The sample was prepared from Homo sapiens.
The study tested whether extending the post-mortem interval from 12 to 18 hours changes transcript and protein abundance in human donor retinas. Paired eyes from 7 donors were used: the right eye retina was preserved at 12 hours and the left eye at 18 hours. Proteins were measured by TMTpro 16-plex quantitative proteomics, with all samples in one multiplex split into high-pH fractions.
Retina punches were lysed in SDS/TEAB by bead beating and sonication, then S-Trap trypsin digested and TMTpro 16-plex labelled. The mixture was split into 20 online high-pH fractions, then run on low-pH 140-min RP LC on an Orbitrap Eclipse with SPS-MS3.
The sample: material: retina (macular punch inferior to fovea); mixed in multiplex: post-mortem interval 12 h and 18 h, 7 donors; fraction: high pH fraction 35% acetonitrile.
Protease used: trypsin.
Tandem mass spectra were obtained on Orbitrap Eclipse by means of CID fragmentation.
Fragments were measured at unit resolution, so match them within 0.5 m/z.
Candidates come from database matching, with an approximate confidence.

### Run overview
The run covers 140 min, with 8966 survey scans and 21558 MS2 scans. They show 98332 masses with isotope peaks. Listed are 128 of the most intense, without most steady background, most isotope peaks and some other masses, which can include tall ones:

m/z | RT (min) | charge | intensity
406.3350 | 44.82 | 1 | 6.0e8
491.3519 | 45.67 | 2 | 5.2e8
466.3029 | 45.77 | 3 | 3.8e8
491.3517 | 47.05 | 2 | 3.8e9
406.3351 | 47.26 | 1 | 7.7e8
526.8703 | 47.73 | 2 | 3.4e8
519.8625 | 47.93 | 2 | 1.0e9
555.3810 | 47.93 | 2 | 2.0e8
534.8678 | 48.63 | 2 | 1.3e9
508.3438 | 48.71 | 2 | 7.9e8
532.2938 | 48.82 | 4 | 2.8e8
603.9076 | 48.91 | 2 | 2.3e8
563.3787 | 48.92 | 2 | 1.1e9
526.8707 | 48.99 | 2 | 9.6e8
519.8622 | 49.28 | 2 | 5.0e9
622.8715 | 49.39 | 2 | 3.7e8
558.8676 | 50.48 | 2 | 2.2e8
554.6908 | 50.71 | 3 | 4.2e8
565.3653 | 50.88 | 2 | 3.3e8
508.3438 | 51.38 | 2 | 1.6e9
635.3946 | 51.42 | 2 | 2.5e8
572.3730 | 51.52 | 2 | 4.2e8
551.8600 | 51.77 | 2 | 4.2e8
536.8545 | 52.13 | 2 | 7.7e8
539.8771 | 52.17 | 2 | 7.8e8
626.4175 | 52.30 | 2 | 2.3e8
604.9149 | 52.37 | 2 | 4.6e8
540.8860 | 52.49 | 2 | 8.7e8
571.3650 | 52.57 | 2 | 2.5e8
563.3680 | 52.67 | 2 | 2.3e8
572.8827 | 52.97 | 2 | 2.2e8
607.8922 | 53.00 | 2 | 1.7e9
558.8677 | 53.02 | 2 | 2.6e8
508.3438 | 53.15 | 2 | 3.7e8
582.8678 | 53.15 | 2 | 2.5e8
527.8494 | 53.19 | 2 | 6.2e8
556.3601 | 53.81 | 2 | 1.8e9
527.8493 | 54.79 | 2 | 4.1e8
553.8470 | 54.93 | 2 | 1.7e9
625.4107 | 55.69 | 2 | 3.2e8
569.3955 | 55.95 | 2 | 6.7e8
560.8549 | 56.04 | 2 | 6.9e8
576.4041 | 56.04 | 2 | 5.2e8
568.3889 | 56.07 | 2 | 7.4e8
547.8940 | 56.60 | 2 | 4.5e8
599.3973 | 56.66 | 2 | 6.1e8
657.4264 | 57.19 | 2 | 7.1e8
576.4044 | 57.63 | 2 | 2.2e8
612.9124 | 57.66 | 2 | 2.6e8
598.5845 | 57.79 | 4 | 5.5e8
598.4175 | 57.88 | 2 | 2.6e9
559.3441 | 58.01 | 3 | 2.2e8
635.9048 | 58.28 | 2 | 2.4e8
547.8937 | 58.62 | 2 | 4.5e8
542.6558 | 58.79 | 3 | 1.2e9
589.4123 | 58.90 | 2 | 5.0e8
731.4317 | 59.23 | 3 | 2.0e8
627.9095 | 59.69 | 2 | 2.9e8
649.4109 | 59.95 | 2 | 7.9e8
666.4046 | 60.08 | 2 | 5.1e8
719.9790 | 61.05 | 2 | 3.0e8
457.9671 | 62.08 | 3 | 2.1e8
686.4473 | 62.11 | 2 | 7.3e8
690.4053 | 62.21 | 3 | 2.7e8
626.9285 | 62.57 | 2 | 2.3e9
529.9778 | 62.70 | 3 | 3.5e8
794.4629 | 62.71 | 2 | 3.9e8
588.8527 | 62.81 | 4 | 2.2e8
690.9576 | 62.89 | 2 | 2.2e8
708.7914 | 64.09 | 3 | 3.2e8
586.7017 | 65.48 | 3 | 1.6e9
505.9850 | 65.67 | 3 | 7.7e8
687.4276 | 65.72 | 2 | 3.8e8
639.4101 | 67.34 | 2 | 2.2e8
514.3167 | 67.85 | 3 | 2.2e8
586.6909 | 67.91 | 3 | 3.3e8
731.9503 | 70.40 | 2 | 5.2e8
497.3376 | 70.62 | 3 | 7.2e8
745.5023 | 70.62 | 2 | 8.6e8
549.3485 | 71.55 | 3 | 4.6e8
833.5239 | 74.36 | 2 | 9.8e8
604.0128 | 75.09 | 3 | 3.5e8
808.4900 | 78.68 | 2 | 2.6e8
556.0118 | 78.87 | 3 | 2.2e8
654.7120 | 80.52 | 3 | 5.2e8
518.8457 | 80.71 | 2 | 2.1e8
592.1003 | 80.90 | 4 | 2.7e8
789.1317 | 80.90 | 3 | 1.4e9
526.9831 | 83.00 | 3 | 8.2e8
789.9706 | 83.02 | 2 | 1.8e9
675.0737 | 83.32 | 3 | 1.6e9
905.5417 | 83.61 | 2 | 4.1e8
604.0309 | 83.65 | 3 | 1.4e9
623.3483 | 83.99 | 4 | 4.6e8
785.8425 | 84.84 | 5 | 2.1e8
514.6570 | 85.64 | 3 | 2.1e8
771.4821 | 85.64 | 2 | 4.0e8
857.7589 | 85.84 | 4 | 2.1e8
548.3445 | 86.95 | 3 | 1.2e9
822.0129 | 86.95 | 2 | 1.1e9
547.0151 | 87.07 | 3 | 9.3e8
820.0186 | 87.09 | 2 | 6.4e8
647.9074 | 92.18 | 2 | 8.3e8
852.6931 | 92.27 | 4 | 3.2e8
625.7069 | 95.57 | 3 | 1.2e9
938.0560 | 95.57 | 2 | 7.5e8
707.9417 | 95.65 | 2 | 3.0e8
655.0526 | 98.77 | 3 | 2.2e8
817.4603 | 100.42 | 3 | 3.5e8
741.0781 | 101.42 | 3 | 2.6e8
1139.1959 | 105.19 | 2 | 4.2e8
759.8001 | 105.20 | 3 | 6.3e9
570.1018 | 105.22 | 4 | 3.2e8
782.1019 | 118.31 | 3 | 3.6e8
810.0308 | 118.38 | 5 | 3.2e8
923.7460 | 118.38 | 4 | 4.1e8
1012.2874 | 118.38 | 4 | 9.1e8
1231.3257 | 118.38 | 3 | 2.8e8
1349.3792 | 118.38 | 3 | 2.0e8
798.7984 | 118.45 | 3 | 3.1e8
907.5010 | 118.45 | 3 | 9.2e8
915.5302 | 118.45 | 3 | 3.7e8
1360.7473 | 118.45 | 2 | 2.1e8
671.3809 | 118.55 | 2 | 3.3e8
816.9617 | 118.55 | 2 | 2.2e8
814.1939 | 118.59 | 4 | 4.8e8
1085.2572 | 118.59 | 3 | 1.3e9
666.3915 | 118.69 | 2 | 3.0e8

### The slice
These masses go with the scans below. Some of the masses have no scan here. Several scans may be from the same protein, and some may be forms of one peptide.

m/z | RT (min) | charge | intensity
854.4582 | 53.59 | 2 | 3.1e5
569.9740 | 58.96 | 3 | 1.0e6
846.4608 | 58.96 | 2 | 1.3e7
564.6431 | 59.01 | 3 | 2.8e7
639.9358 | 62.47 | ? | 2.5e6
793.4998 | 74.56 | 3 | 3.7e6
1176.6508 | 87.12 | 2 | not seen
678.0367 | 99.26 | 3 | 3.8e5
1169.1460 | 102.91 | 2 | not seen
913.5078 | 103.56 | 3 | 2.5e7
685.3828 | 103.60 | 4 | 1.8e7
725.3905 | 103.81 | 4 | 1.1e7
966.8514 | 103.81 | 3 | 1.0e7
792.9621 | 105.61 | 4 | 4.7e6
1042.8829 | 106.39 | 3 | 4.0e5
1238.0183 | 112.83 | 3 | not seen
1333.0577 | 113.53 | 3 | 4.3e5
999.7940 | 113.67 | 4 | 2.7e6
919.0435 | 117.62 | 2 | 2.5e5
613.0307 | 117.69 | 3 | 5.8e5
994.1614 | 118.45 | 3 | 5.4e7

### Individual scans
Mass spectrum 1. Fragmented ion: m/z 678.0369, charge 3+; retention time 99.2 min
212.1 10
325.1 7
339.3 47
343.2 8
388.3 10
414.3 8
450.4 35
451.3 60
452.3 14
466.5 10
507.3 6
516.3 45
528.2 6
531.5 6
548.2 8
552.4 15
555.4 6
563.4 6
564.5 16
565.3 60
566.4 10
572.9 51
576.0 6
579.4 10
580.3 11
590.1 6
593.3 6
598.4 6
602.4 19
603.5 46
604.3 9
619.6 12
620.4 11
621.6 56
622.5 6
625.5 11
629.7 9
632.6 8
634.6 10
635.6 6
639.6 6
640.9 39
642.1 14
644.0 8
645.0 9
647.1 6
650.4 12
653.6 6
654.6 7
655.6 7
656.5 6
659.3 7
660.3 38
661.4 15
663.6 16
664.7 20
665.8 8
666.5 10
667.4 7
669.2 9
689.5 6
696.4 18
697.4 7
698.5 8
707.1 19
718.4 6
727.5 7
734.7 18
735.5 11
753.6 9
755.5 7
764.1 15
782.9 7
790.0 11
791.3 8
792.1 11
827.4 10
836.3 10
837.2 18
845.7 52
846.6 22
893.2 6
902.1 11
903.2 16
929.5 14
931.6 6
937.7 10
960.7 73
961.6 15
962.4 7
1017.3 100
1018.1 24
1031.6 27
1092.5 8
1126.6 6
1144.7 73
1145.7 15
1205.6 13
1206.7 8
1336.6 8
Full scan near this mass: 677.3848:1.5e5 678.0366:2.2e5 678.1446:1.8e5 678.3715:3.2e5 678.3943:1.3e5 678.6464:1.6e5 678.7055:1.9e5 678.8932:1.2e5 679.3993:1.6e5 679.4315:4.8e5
Ion assignments:
ion	m/z
y1 +K(tmtpro)	451.3
y2 +N	565.3
y3 +M	696.4
y4 +M	827.4
y4 2+	414.3
y6 2+ +YI	552.4
y9 2+ +PVI	707.1
y10 2+ +N	764.1
y11 2+ +Y	845.7
y12 2+ +I	902.1
y13 2+ +A	937.7
b4	343.2
b9	929.5
b10 +Y	1092.5
b11 +I	1205.6
b11 2+	603.5
b12 +M	1336.6
b12 2+	669.2
b13 2+ +M	734.7
b14 2+ +N	791.3
b3-H2O	212.1
b4-H2O	325.1
y1 13C	452.3
y2 13C	566.4
y3 13C	697.4
b11 13C	1206.7
Putative peptide: SAAIYNPVIYIMMNK(tmtpro) (confidence 99%)
From: Rhodopsin (RHO, P08100)

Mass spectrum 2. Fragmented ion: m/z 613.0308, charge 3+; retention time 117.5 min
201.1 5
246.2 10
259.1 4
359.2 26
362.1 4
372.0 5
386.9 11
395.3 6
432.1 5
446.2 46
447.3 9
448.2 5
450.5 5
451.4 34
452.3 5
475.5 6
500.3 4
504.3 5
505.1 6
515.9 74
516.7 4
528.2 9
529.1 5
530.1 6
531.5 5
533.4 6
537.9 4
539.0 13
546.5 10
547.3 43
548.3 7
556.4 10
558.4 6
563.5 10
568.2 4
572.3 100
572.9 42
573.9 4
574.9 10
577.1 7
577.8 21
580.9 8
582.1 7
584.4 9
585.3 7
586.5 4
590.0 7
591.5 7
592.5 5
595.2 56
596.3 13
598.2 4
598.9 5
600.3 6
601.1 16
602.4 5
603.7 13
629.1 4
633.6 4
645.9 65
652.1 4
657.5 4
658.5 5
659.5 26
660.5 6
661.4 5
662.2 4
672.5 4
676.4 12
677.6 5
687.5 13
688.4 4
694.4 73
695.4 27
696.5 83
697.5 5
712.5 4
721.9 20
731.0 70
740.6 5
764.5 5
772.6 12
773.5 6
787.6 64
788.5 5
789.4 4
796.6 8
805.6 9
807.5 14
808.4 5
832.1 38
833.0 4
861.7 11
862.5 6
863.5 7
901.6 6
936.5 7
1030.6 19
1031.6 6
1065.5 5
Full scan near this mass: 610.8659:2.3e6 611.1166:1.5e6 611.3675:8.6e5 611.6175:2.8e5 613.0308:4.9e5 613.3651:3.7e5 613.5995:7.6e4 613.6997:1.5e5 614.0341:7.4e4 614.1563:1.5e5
Ion assignments:
ion	m/z
y2 +AR	246.2
y3 +L	359.2
y4 +S	446.2
y5 +T	547.3
y6 +F	694.4
y7 +I	807.5
y8 +E	936.5
y9 +E	1065.5
y9 2+	533.4
b2 +(tmtpro)-QL	546.5
b3 +I	659.5
b4 +L	772.6
b4 2+	386.9
b5 +E	901.6
b5 2+	451.4
b6 +E	1030.6
b6 2+	515.9
b7 2+ +I	572.3
b8 2+ +F	645.9
b9 2+ +T	696.5
b11 2+ +SL	796.6
b12 2+ +A	832.1
y6-H2O	676.4
b7-H2O 2+	563.5
b9-H2O 2+	687.5
b10-H2O 2+	731.0
b11-H2O 2+	787.6
y4 13C	447.3
y5 13C	548.3
b3 13C	660.5
y6 13C	695.4
b4 13C	773.5
y7 13C	808.4
b6 13C	1031.6
Putative peptide: (tmtpro)-QLILEEIFTSLAR (confidence 99%)
From: Nipped-B-like protein (NIPBL, Q6KC79)

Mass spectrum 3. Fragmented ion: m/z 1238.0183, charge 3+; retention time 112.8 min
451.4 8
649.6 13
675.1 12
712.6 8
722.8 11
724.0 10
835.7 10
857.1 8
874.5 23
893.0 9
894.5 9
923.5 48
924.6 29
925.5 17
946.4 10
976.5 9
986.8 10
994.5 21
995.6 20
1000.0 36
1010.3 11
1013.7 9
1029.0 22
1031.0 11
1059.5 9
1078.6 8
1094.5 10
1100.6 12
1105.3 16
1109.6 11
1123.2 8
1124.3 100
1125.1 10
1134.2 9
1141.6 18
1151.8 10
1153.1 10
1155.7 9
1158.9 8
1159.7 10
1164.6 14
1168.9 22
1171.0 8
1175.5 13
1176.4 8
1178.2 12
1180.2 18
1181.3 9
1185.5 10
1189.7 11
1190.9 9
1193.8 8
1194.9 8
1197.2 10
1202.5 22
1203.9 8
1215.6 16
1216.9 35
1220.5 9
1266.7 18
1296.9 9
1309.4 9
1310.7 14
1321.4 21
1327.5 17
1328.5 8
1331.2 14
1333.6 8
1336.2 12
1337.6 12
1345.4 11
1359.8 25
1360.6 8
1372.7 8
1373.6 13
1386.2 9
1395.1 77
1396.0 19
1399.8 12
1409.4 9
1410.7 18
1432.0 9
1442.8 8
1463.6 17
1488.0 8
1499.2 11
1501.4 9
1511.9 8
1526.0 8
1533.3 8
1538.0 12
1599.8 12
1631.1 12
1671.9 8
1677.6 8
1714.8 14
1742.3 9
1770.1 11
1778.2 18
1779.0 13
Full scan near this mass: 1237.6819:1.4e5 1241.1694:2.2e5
Ion assignments: -
Putative peptide: no reliable match

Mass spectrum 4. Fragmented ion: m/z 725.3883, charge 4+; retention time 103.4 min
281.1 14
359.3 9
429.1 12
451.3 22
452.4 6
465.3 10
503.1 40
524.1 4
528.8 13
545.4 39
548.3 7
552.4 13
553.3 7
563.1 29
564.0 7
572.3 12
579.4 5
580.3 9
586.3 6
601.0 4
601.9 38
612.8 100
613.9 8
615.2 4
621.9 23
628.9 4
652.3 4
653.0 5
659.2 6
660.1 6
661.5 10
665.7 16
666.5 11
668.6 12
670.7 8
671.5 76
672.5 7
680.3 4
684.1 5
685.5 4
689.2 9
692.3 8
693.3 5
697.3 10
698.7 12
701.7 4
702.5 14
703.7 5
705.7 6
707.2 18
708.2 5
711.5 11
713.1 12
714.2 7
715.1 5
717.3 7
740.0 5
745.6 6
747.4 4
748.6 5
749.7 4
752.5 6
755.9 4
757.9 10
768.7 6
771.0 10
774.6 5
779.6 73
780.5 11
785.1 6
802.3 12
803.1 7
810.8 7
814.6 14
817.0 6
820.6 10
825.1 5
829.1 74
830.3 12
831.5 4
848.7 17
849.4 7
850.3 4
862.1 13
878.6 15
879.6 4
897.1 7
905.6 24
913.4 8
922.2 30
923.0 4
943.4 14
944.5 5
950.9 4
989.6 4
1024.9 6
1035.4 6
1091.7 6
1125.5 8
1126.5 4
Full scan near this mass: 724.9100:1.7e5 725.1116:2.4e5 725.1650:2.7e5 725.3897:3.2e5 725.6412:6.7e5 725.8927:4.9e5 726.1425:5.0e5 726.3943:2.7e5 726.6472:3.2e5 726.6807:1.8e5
Ion assignments:
ion	m/z
y1 +K(tmtpro)	451.3
y2 +E	580.3
y3 2+ +H	359.3
y6 2+ +C(cam)VL	545.4
y7 2+ +L	601.9
y10 2+ +LNQ	779.6
y11 2+ +V	829.1
y12 2+ +V	878.6
y13 2+ +S	922.2
y15 3+ +YL	707.2
b1 +(tmtpro)-C(cam)	465.3
b5	943.4
b9 2+	671.5
b13 2+	905.6
y1 13C	452.4
b5 13C	944.5
Putative peptide: (tmtpro)-C(cam)AEDYLSVVLNQLC(cam)VLHEK(tmtpro) (confidence 99%)
From: Albumin (ALB, P02768)

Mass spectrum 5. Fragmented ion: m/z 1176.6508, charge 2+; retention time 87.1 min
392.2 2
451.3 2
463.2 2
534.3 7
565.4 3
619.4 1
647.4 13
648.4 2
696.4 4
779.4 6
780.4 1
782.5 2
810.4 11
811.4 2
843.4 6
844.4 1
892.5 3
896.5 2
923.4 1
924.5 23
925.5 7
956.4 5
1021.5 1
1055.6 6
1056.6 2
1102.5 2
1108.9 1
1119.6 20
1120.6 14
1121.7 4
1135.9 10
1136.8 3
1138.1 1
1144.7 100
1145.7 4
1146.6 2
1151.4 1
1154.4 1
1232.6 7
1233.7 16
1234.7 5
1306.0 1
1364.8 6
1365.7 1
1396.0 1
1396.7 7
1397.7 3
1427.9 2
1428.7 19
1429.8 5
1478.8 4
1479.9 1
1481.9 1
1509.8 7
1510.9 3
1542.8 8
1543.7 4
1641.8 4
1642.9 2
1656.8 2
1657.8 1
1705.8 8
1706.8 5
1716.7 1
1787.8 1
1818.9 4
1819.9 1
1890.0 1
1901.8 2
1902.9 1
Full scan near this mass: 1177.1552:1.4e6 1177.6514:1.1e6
Against scan 1, this peptide measures about 320.20 Da heavier. The peaks in common include scan 1's y1, y2 and y3. Moved by the same mass: scan 1's b12 to 1656.8.
Ion assignments:
ion	m/z
y1 +K(tmtpro)	451.3
y2 +N	565.4
y3 +M	696.4
y4 +M(ox)	843.4
y5 +I	956.4
y6 +Y	1119.6
y7 +I	1232.6
y9 +PV	1428.7
y10 +N	1542.8
y11 +Y	1705.8
y12 +I	1818.9
b1 +(tmtpro)-S	392.2
b3 +AA	534.3
b4 +I	647.4
b5 +Y	810.4
b6 +N	924.5
b7 +P	1021.5
b9 +VI	1233.7
b10 +Y	1396.7
b11 +I	1509.8
b12 +M(ox)	1656.8
b4 13C	648.4
b5 13C	811.4
y4 13C	844.4
b6 13C	925.5
b9 13C	1234.7
b10 13C	1397.7
y9 13C	1429.8
b11 13C	1510.9
y10 13C	1543.7
b12 13C	1657.8
y11 13C	1706.8
y12 13C	1819.9
Putative peptide: (tmtpro)-SAAIYNPVIYIM(ox)MNK(tmtpro) (confidence 98%)
From: Rhodopsin (RHO, P08100)

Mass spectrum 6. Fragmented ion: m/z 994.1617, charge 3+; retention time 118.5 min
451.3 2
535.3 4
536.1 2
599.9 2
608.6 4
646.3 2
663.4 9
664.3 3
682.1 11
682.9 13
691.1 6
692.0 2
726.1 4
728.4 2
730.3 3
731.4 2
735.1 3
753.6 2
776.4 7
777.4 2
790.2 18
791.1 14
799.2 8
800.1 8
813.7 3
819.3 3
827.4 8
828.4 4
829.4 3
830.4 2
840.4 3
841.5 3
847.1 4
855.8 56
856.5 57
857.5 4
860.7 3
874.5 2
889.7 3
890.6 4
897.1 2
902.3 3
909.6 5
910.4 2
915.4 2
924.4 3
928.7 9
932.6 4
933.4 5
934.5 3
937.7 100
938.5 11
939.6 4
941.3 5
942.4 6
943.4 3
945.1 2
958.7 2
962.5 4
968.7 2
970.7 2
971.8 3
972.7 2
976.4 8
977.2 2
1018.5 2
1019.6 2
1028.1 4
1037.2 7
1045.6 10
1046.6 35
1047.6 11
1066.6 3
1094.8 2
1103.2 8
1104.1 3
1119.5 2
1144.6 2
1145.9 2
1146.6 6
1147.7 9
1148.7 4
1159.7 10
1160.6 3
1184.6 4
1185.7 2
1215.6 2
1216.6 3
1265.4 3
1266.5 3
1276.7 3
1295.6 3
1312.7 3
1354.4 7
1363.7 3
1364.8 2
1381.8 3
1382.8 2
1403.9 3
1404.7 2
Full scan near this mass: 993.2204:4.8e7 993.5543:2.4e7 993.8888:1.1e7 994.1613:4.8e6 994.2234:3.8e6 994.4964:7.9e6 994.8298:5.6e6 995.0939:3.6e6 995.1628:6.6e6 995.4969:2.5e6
Ion assignments:
ion	m/z
y4	535.3
y5 +Q	663.4
y6 +I	776.4
y8 +EI	1018.5
y9 +Q	1146.6
b4	827.4
b5 +P	924.4
b7 +LF	1184.6
b8 +Q	1312.7
b14 2+	1046.6
b16 2+ +II	1159.7
y4 13C	536.1
y5 13C	664.3
y6 13C	777.4
b4 13C	828.4
b7 13C	1185.7
Putative peptide: (tmtpro)-SC(cam)FQPLFQFEDMQEIIQNFVR (confidence 90%)
From: Protein NDRG2 (NDRG2, Q9UN36)

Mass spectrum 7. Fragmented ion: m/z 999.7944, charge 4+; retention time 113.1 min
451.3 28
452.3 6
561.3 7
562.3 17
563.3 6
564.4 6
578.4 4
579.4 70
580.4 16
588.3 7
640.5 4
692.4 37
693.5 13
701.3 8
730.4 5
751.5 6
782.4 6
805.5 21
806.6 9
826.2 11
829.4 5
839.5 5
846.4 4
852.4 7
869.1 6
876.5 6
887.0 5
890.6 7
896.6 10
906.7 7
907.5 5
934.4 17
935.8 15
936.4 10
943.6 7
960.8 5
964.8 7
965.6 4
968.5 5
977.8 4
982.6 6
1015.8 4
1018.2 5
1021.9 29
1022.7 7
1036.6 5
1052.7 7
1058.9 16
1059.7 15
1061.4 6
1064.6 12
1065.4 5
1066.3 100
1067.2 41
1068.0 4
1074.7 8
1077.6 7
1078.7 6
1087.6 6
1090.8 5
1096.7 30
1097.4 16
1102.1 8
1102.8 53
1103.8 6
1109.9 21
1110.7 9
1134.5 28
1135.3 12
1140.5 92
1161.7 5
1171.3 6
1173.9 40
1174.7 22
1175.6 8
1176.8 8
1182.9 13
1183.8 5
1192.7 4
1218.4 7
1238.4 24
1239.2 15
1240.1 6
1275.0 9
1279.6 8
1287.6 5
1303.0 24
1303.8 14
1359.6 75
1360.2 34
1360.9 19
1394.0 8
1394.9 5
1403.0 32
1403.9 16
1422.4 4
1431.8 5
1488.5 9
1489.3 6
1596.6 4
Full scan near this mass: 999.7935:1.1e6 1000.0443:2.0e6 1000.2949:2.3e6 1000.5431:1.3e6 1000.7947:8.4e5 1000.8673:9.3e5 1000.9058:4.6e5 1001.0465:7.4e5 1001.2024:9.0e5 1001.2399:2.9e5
Ion assignments:
ion	m/z
y1 +K(tmtpro)	451.3
y2 +Q	579.4
y3 +I	692.4
y4 +L	805.5
y8	1192.7
y9 +S	1279.6
y12 2+ +EEL	826.2
b8	1077.6
b17 2+	1066.3
b18 2+ +S	1109.9
b19 2+ +Q	1173.9
b20 2+ +E	1238.4
b21 2+ +E	1303.0
b22 2+ +L	1359.6
b23 2+ +S	1403.0
b25 2+ +GN	1488.5
y2-H2O	561.3
y2-NH3	562.3
y1 13C	452.3
y2-NH3 13C	563.3
y2 13C	580.4
y3 13C	693.5
y4 13C	806.6
b8 13C	1078.7
Putative peptide: (tmtpro)-LTGLTSSIPEM(ox)ILGHLFSQEELSGNSELIQK(tmtpro) (confidence 99%)
From: Protein NDRG2 (NDRG2, Q9UN36)

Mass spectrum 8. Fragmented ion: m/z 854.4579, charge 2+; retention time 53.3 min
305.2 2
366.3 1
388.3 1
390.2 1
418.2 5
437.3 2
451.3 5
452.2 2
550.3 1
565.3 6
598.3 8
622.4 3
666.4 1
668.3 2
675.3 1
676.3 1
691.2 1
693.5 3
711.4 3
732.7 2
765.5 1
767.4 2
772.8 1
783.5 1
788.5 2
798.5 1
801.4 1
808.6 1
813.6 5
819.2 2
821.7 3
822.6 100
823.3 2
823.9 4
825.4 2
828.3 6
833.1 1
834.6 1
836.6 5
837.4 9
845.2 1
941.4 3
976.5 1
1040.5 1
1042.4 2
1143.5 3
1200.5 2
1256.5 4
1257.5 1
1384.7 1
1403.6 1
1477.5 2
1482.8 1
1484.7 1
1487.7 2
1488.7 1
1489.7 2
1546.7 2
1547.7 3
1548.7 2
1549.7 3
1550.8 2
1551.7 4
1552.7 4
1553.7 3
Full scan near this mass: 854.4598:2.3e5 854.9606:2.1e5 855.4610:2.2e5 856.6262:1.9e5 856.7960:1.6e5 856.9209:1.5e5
Ion assignments:
ion	m/z
y1 +K(tmtpro)	451.3
y4 +C(cam)C(cam)G	828.3
y5 +I	941.4
y7 +TT	1143.5
y8 +L	1256.5
b2 +(tmtpro)-M(ox)L	565.3
Putative peptide: (tmtpro)-M(ox)LTTIC(cam)C(cam)GK(tmtpro) (confidence 90%)
From: Rhodopsin (RHO, P08100)

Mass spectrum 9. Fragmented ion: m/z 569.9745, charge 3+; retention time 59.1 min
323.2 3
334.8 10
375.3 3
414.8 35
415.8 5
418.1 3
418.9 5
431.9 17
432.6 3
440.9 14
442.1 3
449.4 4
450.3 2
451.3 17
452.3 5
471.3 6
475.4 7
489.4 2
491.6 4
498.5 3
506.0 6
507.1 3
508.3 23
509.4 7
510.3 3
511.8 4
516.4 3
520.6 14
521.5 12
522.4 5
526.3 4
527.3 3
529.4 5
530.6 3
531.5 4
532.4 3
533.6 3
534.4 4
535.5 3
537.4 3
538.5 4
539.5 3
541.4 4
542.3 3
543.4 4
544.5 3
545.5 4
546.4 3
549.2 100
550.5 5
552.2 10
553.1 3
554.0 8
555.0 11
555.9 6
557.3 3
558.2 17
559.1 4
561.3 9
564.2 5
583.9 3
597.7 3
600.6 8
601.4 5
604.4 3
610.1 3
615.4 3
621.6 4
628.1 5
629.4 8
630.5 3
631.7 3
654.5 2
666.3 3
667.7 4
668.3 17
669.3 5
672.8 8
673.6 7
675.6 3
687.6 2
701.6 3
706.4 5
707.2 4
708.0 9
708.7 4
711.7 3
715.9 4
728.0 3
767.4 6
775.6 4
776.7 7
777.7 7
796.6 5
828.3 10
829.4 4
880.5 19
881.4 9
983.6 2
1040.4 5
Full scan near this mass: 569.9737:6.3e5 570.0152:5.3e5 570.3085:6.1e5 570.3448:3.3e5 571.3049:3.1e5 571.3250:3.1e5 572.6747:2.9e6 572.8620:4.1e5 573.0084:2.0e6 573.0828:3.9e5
Ion assignments:
ion	m/z
y1 +K(tmtpro)	451.3
y2 +G	508.3
y3 +C(cam)	668.3
y3 2+	334.8
y4 +C(cam)	828.3
y4 2+	414.8
b3 +(tmtpro)-M(ox)LT	666.3
b4 +T	767.4
b5 +I	880.5
b5 2+	440.9
b6 +C(cam)	1040.4
b6 2+	520.6
b7 2+ +C(cam)	600.6
b8 2+ +G	629.4
b5-H2O 2+	431.9
y2 13C	509.4
y3 13C	669.3
y4 13C	829.4
b5 13C	881.4
Putative peptide: (tmtpro)-M(ox)LTTIC(cam)C(cam)GK(tmtpro) (confidence 99%)
From: Rhodopsin (RHO, P08100)

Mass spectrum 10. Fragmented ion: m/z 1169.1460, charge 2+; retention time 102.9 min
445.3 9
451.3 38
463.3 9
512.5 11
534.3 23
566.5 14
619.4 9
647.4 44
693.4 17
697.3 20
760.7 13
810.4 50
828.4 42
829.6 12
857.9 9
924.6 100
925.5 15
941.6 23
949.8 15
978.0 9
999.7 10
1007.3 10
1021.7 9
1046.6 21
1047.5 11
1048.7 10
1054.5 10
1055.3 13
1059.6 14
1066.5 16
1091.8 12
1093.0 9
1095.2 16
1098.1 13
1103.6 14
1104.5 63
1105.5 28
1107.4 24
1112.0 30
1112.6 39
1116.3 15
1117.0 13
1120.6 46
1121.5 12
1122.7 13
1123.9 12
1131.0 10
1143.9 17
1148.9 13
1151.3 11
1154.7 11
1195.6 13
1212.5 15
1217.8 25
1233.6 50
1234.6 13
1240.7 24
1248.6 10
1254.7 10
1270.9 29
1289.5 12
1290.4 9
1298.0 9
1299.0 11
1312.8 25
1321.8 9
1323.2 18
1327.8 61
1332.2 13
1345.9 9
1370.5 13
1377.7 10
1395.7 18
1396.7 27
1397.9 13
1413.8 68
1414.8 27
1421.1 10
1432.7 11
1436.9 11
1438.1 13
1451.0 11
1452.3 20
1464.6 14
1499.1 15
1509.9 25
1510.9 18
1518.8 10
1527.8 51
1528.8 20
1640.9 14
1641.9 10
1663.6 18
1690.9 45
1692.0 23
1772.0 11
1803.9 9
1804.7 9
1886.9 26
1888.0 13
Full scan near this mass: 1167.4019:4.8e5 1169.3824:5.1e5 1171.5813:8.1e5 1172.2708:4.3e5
Against scan 5, this peptide measures about 15.01 Da lighter. Recurring here: scan 5's b3, b4, b5, b6, b9, b11 and y1. Shifted by that mass: scan 5's y4 to 828.4, y5 to 941.6, y6 to 1104.5, y7 to 1217.8, y9 to 1413.8.
Ion assignments:
ion	m/z
y1 +K(tmtpro)	451.3
y2 +N(deam)	566.5
y3 +M	697.3
y4 +M	828.4
y5 +I	941.6
y6 +Y	1104.5
y7 +I	1217.8
y9 +PV	1413.8
y10 +N	1527.8
y11 +Y	1690.9
y12 +I	1803.9
b2 +(tmtpro)-SA	463.3
b3 +A	534.3
b4 +I	647.4
b5 +Y	810.4
b6 +N	924.6
b8 +PV	1120.6
b9 +I	1233.6
b11 +YI	1509.9
b12 +M	1640.9
b13 +M	1772.0
b14 +N(deam)	1886.9
b2-H2O	445.3
b8-NH3	1103.6
a4	619.4
b10 or y9-NH3	1396.7
y4 13C	829.6
b6 13C	925.5
y6 13C	1105.5
b8 13C	1121.5
b9 13C	1234.6
y9 13C	1414.8
b11 13C	1510.9
y10 13C	1528.8
b12 13C	1641.9
y11 13C	1692.0
b14 13C	1888.0
Putative peptide: (tmtpro)-SAAIYNPVIYIMMN(deam)K(tmtpro) (confidence 99%)
From: Rhodopsin (RHO, P08100)

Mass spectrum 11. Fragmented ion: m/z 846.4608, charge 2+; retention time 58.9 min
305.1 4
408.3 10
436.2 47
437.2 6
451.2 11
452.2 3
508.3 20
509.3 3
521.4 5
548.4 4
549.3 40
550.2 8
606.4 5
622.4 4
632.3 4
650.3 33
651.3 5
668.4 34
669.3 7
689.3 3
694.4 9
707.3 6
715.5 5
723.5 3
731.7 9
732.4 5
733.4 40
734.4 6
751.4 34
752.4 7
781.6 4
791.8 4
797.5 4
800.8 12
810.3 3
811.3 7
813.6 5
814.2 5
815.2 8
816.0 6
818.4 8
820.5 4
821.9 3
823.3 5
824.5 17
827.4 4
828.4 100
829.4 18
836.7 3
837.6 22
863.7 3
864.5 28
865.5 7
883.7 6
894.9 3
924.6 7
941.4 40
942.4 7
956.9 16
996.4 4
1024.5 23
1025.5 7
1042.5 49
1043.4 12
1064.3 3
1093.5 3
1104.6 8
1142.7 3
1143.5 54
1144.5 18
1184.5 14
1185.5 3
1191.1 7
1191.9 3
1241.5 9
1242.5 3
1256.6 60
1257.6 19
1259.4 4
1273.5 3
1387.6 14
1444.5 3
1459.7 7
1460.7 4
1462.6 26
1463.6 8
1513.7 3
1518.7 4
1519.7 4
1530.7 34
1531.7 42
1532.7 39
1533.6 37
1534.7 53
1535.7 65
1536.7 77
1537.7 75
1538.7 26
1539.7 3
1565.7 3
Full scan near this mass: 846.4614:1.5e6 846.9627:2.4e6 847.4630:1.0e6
Relative to scan 8, the neutral mass is about 15.99 Da lighter. Shared peaks include that scan's y1, y4, y5, y7 and y8. Moved by the same mass: scan 8's b2 to 549.3.
Ion assignments:
ion	m/z
y1 +K(tmtpro)	451.2
y2 +G	508.3
y3 +C(cam)	668.4
y4 +C(cam)	828.4
y5 +I	941.4
y6 +T	1042.5
y7 +T	1143.5
y8 +L	1256.6
b1 +(tmtpro)-M	436.2
b2 +L	549.3
b3 +T	650.3
b4 +T	751.4
b5 +I	864.5
b6 +C(cam)	1024.5
b7 +C(cam)	1184.5
b8 +G	1241.5
y4-H2O	810.3
y4-NH3	811.3
b3-H2O	632.3
b4-H2O	733.4
a1	408.3
a2	521.4
a3	622.4
p-H2O 2+	837.6
b1 13C	437.2
y1 13C	452.2
y2 13C	509.3
b2 13C	550.2
y3 13C	669.3
b4-H2O 13C	734.4
b4 13C	752.4
y4 13C	829.4
b5 13C	865.5
y5 13C	942.4
y6 13C	1043.4
y7 13C	1144.5
b7 13C	1185.5
b8 13C	1242.5
y8 13C	1257.6
Putative peptide: (tmtpro)-MLTTIC(cam)C(cam)GK(tmtpro) (confidence 99%)
From: Rhodopsin (RHO, P08100)

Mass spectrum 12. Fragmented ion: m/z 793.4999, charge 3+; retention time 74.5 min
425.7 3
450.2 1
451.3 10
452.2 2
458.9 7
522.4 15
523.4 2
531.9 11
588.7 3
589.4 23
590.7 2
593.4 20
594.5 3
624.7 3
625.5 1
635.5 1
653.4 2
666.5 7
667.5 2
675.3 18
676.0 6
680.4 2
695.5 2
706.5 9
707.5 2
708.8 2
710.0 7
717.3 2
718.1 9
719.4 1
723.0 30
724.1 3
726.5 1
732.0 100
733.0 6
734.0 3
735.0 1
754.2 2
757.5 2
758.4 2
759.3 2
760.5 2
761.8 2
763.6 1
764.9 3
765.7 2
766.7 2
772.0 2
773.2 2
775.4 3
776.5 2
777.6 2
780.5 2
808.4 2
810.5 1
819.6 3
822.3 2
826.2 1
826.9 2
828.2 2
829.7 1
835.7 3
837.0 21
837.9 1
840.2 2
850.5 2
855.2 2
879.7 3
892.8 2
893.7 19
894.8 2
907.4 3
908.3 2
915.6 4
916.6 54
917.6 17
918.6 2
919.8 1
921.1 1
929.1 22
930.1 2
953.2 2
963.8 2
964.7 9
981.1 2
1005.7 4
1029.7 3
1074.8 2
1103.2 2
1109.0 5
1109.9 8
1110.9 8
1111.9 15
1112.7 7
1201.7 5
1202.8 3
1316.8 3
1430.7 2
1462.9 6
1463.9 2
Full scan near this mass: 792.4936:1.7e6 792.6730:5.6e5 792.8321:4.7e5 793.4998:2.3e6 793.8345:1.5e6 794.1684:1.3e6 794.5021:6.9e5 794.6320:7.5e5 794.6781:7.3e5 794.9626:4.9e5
Ion assignments:
ion	m/z
y1 +K(tmtpro)	451.3
y2 +A	522.4
y3 +A	593.4
y4 +L	706.5
y5 +L	819.6
y6 +P	916.6
y6 2+	458.9
y7 +I	1029.7
y9 +AT	1201.7
y10 +D	1316.8
y12 2+ +PD	764.9
b4 2+	531.9
b5 2+ +D	589.4
b7 2+ +AT	675.3
b8 +I	1462.9
b8 2+	732.0
b9 2+ +P	780.5
b10 2+ +L	837.0
b11 2+ +L	893.7
b12 2+ +A	929.1
b13 2+ +A	964.7
b8-H2O 2+	723.0
y1 13C	452.2
y2 13C	523.4
y3 13C	594.5
y4 13C	707.5
y6 13C	917.6
y9 13C	1202.8
b8 13C	1463.9
Putative peptide: (tmtpro)-LK(tmtpro)PDDATIPLLAAK(tmtpro) (confidence 99%)
From: Tetratricopeptide repeat protein 7B (TTC7B, Q86TV6)

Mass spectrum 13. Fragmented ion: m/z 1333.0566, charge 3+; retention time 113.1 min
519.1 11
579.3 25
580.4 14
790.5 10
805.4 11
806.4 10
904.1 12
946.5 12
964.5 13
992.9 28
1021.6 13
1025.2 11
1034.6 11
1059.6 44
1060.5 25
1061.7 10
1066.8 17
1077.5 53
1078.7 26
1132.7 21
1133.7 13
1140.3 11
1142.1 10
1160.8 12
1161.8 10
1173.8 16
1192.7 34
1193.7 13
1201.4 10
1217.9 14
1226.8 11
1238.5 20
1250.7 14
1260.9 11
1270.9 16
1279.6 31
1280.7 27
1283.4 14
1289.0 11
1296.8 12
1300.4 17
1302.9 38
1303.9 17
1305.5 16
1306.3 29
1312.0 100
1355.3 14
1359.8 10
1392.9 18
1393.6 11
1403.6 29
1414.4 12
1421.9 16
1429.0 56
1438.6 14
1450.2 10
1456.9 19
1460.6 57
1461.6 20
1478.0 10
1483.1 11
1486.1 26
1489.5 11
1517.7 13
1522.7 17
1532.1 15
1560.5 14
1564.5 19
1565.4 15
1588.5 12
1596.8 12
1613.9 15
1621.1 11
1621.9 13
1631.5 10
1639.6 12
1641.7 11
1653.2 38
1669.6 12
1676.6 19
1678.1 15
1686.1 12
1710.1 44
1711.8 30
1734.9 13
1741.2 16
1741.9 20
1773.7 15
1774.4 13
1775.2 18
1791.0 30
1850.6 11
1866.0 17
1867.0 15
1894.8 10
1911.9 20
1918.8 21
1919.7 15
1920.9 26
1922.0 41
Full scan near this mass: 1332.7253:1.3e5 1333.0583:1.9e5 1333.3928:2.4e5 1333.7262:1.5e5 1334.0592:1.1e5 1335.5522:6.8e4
Ion assignments:
ion	m/z
y2 +QK(tmtpro)	579.3
y4 +LI	805.4
y6 +SE	1021.6
y10	1393.6
y11 +E	1522.7
y17 2+	1132.7
y19 2+ +LG	1217.9
y23 2+	1460.6
y28 2+	1711.8
b5	790.5
b7 +SS	964.5
b8 +I	1077.5
b16 2+	992.9
b19 2+ +FSQ	1173.8
b20 2+ +E	1238.5
b21 2+ +E	1302.9
b27 2+	1596.8
b28 2+ +L	1653.2
b29 2+ +I	1710.1
b7-H2O	946.5
b8-H2O	1059.6
b8-H2O 13C	1060.5
b8 13C	1078.7
Putative peptide: (tmtpro)-LTGLTSSIPEM(ox)ILGHLFSQEELSGN(deam)SELIQK(tmtpro) (confidence 50%); or (tmtpro)-LTGLTSSIPEM(ox)ILGHLFSQ(deam)EELSGNSELIQK(tmtpro) (confidence 30%); or something else (confidence 20%)
The peaks do not settle the modification site.
From: Protein NDRG2 (NDRG2, Q9UN36), if the peptide is right

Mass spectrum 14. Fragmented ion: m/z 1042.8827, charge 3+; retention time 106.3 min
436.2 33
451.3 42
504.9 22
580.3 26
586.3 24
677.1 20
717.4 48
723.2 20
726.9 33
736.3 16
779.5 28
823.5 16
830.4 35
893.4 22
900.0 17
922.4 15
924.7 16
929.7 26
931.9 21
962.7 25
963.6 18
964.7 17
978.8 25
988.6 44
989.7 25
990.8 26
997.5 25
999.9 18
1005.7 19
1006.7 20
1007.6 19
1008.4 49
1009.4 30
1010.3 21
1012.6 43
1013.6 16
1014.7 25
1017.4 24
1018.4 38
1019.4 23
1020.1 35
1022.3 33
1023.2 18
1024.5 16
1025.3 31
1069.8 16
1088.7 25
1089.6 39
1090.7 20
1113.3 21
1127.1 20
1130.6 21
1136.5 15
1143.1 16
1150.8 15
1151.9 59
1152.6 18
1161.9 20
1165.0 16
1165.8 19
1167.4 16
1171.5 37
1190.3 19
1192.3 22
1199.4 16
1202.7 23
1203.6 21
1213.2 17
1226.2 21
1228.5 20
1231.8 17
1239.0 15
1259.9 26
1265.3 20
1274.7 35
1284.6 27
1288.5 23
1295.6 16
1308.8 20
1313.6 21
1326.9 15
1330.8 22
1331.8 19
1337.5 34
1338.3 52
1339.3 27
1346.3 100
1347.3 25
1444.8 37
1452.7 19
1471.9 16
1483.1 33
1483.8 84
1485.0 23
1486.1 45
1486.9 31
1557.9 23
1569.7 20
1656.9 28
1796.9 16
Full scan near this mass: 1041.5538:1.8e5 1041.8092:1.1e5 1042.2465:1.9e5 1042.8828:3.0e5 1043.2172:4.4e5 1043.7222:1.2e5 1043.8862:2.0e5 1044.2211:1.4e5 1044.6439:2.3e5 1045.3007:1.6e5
Against scan 4, the neutral mass is about 228.10 Da heavier. Shared peaks include scan 4's y1, y2 and y10 2+. Moved by the same mass: that scan's b5 to 1171.5 (b7 here).
Ion assignments:
ion	m/z
y1 +K(tmtpro)	451.3
y2 +E	580.3
y3 +H	717.4
y4 +L	830.4
y5 +V	929.7
y6 +C(cam)	1089.6
y7 +L	1202.7
y8 +Q	1330.8
y9 +N	1444.8
y10 +L	1557.9
y10 2+	779.5
y11 +V	1656.9
y14 2+ +LSV	978.8
y20 2+	1346.3
b1 +(tmtpro)-M	436.2
b5	893.4
b6 +D	1008.4
b7 +Y	1171.5
b8 +L	1284.6
b11 +SVV	1569.7
b13 +LN	1796.9
b10-H2O 2+	726.9
b19-H2O 2+	1265.3
y12 3+ or b7 2+	586.3
a4 or b10 2+	736.3
b6 13C	1009.4
y6 13C	1090.7
y7 13C	1203.6
y8 13C	1331.8
Putative peptide: (tmtpro)-MPC(cam)AEDYLSVVLNQLC(cam)VLHEK(tmtpro) (confidence 99%)
From: Albumin (ALB, P02768)

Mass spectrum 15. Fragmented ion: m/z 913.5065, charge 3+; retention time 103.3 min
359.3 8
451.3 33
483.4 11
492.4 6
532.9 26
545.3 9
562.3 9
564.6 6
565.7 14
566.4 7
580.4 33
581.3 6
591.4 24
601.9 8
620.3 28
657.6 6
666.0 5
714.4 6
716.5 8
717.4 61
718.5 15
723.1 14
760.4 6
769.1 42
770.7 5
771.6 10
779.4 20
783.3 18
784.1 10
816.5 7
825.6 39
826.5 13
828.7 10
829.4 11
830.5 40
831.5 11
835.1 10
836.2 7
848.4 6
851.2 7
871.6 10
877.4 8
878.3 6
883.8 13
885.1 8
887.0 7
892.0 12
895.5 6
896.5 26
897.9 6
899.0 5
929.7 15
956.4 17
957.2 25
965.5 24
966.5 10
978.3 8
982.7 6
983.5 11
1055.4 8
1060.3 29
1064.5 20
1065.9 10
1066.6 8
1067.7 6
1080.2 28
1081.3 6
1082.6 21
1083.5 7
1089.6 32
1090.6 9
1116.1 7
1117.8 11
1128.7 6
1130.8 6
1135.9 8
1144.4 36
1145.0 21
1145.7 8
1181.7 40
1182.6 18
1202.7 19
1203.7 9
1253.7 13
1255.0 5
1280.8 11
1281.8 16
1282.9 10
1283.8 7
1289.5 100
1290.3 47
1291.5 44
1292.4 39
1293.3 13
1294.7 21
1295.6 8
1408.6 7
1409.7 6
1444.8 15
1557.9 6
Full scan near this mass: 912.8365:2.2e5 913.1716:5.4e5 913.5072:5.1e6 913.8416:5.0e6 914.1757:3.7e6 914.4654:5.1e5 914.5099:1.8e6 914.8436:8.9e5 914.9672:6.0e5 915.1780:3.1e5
Against scan 4, this peptide measures about 160.03 Da lighter. Shared peaks include scan 4's y1, y2, y3 2+, y6 2+, y7 2+, y10 2+ and y11 2+. Shifted by that mass, divided by the ion's charge: that scan's b5 to 783.3 (b4 here), b13 2+ to 825.6 (b12 2+ here).
Ion assignments:
ion	m/z
y1 +K(tmtpro)	451.3
y2 +E	580.4
y3 +H	717.4
y3 2+	359.3
y4 +L	830.5
y5 +V	929.7
y6 +C(cam)	1089.6
y6 2+	545.3
y7 +L	1202.7
y7 2+	601.9
y8 2+ +Q	666.0
y9 +N	1444.8
y9 2+	723.1
y10 +L	1557.9
y10 2+	779.4
y11 2+ +V	829.4
y15 2+	1060.3
y16 2+ +D	1117.8
b3 +(tmtpro)-AED	620.3
b4 +Y	783.3
b6 +LS	983.5
b7 +V	1082.6
b8 +V	1181.7
b9 +L	1294.7
b10 +N	1408.6
b11 2+ +Q	769.1
b12 2+ +L	825.6
b16 2+	1080.2
b17 2+ +E	1144.4
b6-H2O	965.5
b7-H2O	1064.5
b12-H2O 2+	816.5
b5 or b13-H2O 2+	896.5
y2 13C	581.3
y3 13C	718.5
y4 13C	831.5
b6-H2O 13C	966.5
b7 13C	1083.5
y6 13C	1090.6
b8 13C	1182.6
y7 13C	1203.7
b9 13C	1295.6
b10 13C	1409.7
Putative peptide: (tmtpro)-AEDYLSVVLNQLC(cam)VLHEK(tmtpro) (confidence 99%)
From: Albumin (ALB, P02768)

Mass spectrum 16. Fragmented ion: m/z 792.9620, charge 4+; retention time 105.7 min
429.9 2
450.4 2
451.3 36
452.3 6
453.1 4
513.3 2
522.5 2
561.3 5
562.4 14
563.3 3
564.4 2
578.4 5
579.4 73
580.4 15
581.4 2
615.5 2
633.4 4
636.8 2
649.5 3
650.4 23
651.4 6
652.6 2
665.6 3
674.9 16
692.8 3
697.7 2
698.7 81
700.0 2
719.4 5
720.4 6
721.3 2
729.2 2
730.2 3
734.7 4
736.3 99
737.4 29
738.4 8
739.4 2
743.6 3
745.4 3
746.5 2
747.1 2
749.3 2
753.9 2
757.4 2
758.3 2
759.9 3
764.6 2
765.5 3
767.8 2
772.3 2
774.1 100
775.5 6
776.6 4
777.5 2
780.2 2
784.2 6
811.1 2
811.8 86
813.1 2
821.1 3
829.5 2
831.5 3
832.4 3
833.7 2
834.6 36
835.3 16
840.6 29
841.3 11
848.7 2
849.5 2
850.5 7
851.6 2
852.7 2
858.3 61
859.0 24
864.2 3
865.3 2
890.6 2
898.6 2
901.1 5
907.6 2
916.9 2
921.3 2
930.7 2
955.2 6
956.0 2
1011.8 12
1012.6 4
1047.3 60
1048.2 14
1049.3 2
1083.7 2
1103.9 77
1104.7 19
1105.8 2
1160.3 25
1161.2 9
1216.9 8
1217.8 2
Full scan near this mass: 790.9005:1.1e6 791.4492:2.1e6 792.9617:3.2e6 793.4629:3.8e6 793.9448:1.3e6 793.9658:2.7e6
Ion assignments:
ion	m/z
y1 +K(tmtpro)	451.3
y2 +Q	579.4
y3 +A	650.4
y4 +S	737.4
y5 +L	850.5
b4	745.4
b16 2+	1011.8
b17 2+ +A	1047.3
b18 2+ +L	1103.9
b19 2+ +L	1160.3
y2-H2O	561.3
y2-NH3	562.4
y4-H2O	719.4
y4-NH3	720.4
y1 13C	452.3
y2-NH3 13C	563.3
y2 13C	580.4
y3 13C	651.4
y4-NH3 13C	721.3
y4 13C	738.4
b4 13C	746.5
y5 13C	851.6
Putative peptide: (tmtpro)-QALQLQGDDANSLHLLALLLSAQK(tmtpro) (confidence 99%)
From: Tetratricopeptide repeat protein 7B (TTC7B, Q86TV6)

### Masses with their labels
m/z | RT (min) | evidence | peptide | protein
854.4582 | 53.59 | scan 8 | (tmtpro)-M(ox)LTTIC(cam)C(cam)GK(tmtpro) | RHO
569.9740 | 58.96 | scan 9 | (tmtpro)-M(ox)LTTIC(cam)C(cam)GK(tmtpro) | RHO
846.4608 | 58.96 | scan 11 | (tmtpro)-MLTTIC(cam)C(cam)GK(tmtpro) | RHO
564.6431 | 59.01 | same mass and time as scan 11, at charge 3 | (tmtpro)-MLTTIC(cam)C(cam)GK(tmtpro) | RHO
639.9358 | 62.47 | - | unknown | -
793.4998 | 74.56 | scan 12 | (tmtpro)-LK(tmtpro)PDDATIPLLAAK(tmtpro) | TTC7B
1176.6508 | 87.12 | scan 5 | (tmtpro)-SAAIYNPVIYIM(ox)MNK(tmtpro) | RHO
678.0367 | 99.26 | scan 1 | SAAIYNPVIYIMMNK(tmtpro) | RHO
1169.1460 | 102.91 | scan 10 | (tmtpro)-SAAIYNPVIYIMMN(deam)K(tmtpro) | RHO
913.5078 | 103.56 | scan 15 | (tmtpro)-AEDYLSVVLNQLC(cam)VLHEK(tmtpro) | ALB
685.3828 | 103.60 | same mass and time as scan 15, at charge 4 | (tmtpro)-AEDYLSVVLNQLC(cam)VLHEK(tmtpro) | ALB
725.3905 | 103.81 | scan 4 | (tmtpro)-C(cam)AEDYLSVVLNQLC(cam)VLHEK(tmtpro) | ALB
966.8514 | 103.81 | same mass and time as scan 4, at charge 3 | (tmtpro)-C(cam)AEDYLSVVLNQLC(cam)VLHEK(tmtpro) | ALB
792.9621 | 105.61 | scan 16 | (tmtpro)-QALQLQGDDANSLHLLALLLSAQK(tmtpro) | TTC7B
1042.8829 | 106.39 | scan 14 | (tmtpro)-MPC(cam)AEDYLSVVLNQLC(cam)VLHEK(tmtpro) | ALB
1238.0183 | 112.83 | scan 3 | unknown | -
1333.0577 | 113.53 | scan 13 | (tmtpro)-LTGLTSSIPEM(ox)ILGHLFSQEELSGN(deam)SELIQK(tmtpro) (only a guess) | NDRG2, if the peptide is right
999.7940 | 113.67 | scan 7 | (tmtpro)-LTGLTSSIPEM(ox)ILGHLFSQEELSGNSELIQK(tmtpro) | NDRG2
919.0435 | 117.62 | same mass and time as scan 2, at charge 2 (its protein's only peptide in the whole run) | (tmtpro)-QLILEEIFTSLAR | NIPBL (rests on one peptide)
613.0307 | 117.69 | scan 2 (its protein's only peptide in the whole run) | (tmtpro)-QLILEEIFTSLAR | NIPBL (rests on one peptide)
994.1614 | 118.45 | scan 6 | (tmtpro)-SC(cam)FQPLFQFEDMQEIIQNFVR | NDRG2

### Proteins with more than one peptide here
- Scans 1, 5, 8, 9, 10 and 11: 2 peptides of Rhodopsin (RHO, P08100). These scans cover residues 297-311 and 317-325 of its 348 residues.
- Scans 4, 14 and 15: 3 peptides of Albumin (ALB, P02768). These scans cover residues 470-490 of its 609 residues.
- Scans 6 and 7: 2 peptides of Protein NDRG2 (NDRG2, Q9UN36). These scans cover residues 77-97 and 186-216 of its 371 residues. Scan 13 may belong here too.
- Scans 12 and 16: 2 peptides of Tetratricopeptide repeat protein 7B (TTC7B, Q86TV6). These scans cover residues 426-439 and 540-563 of its 843 residues.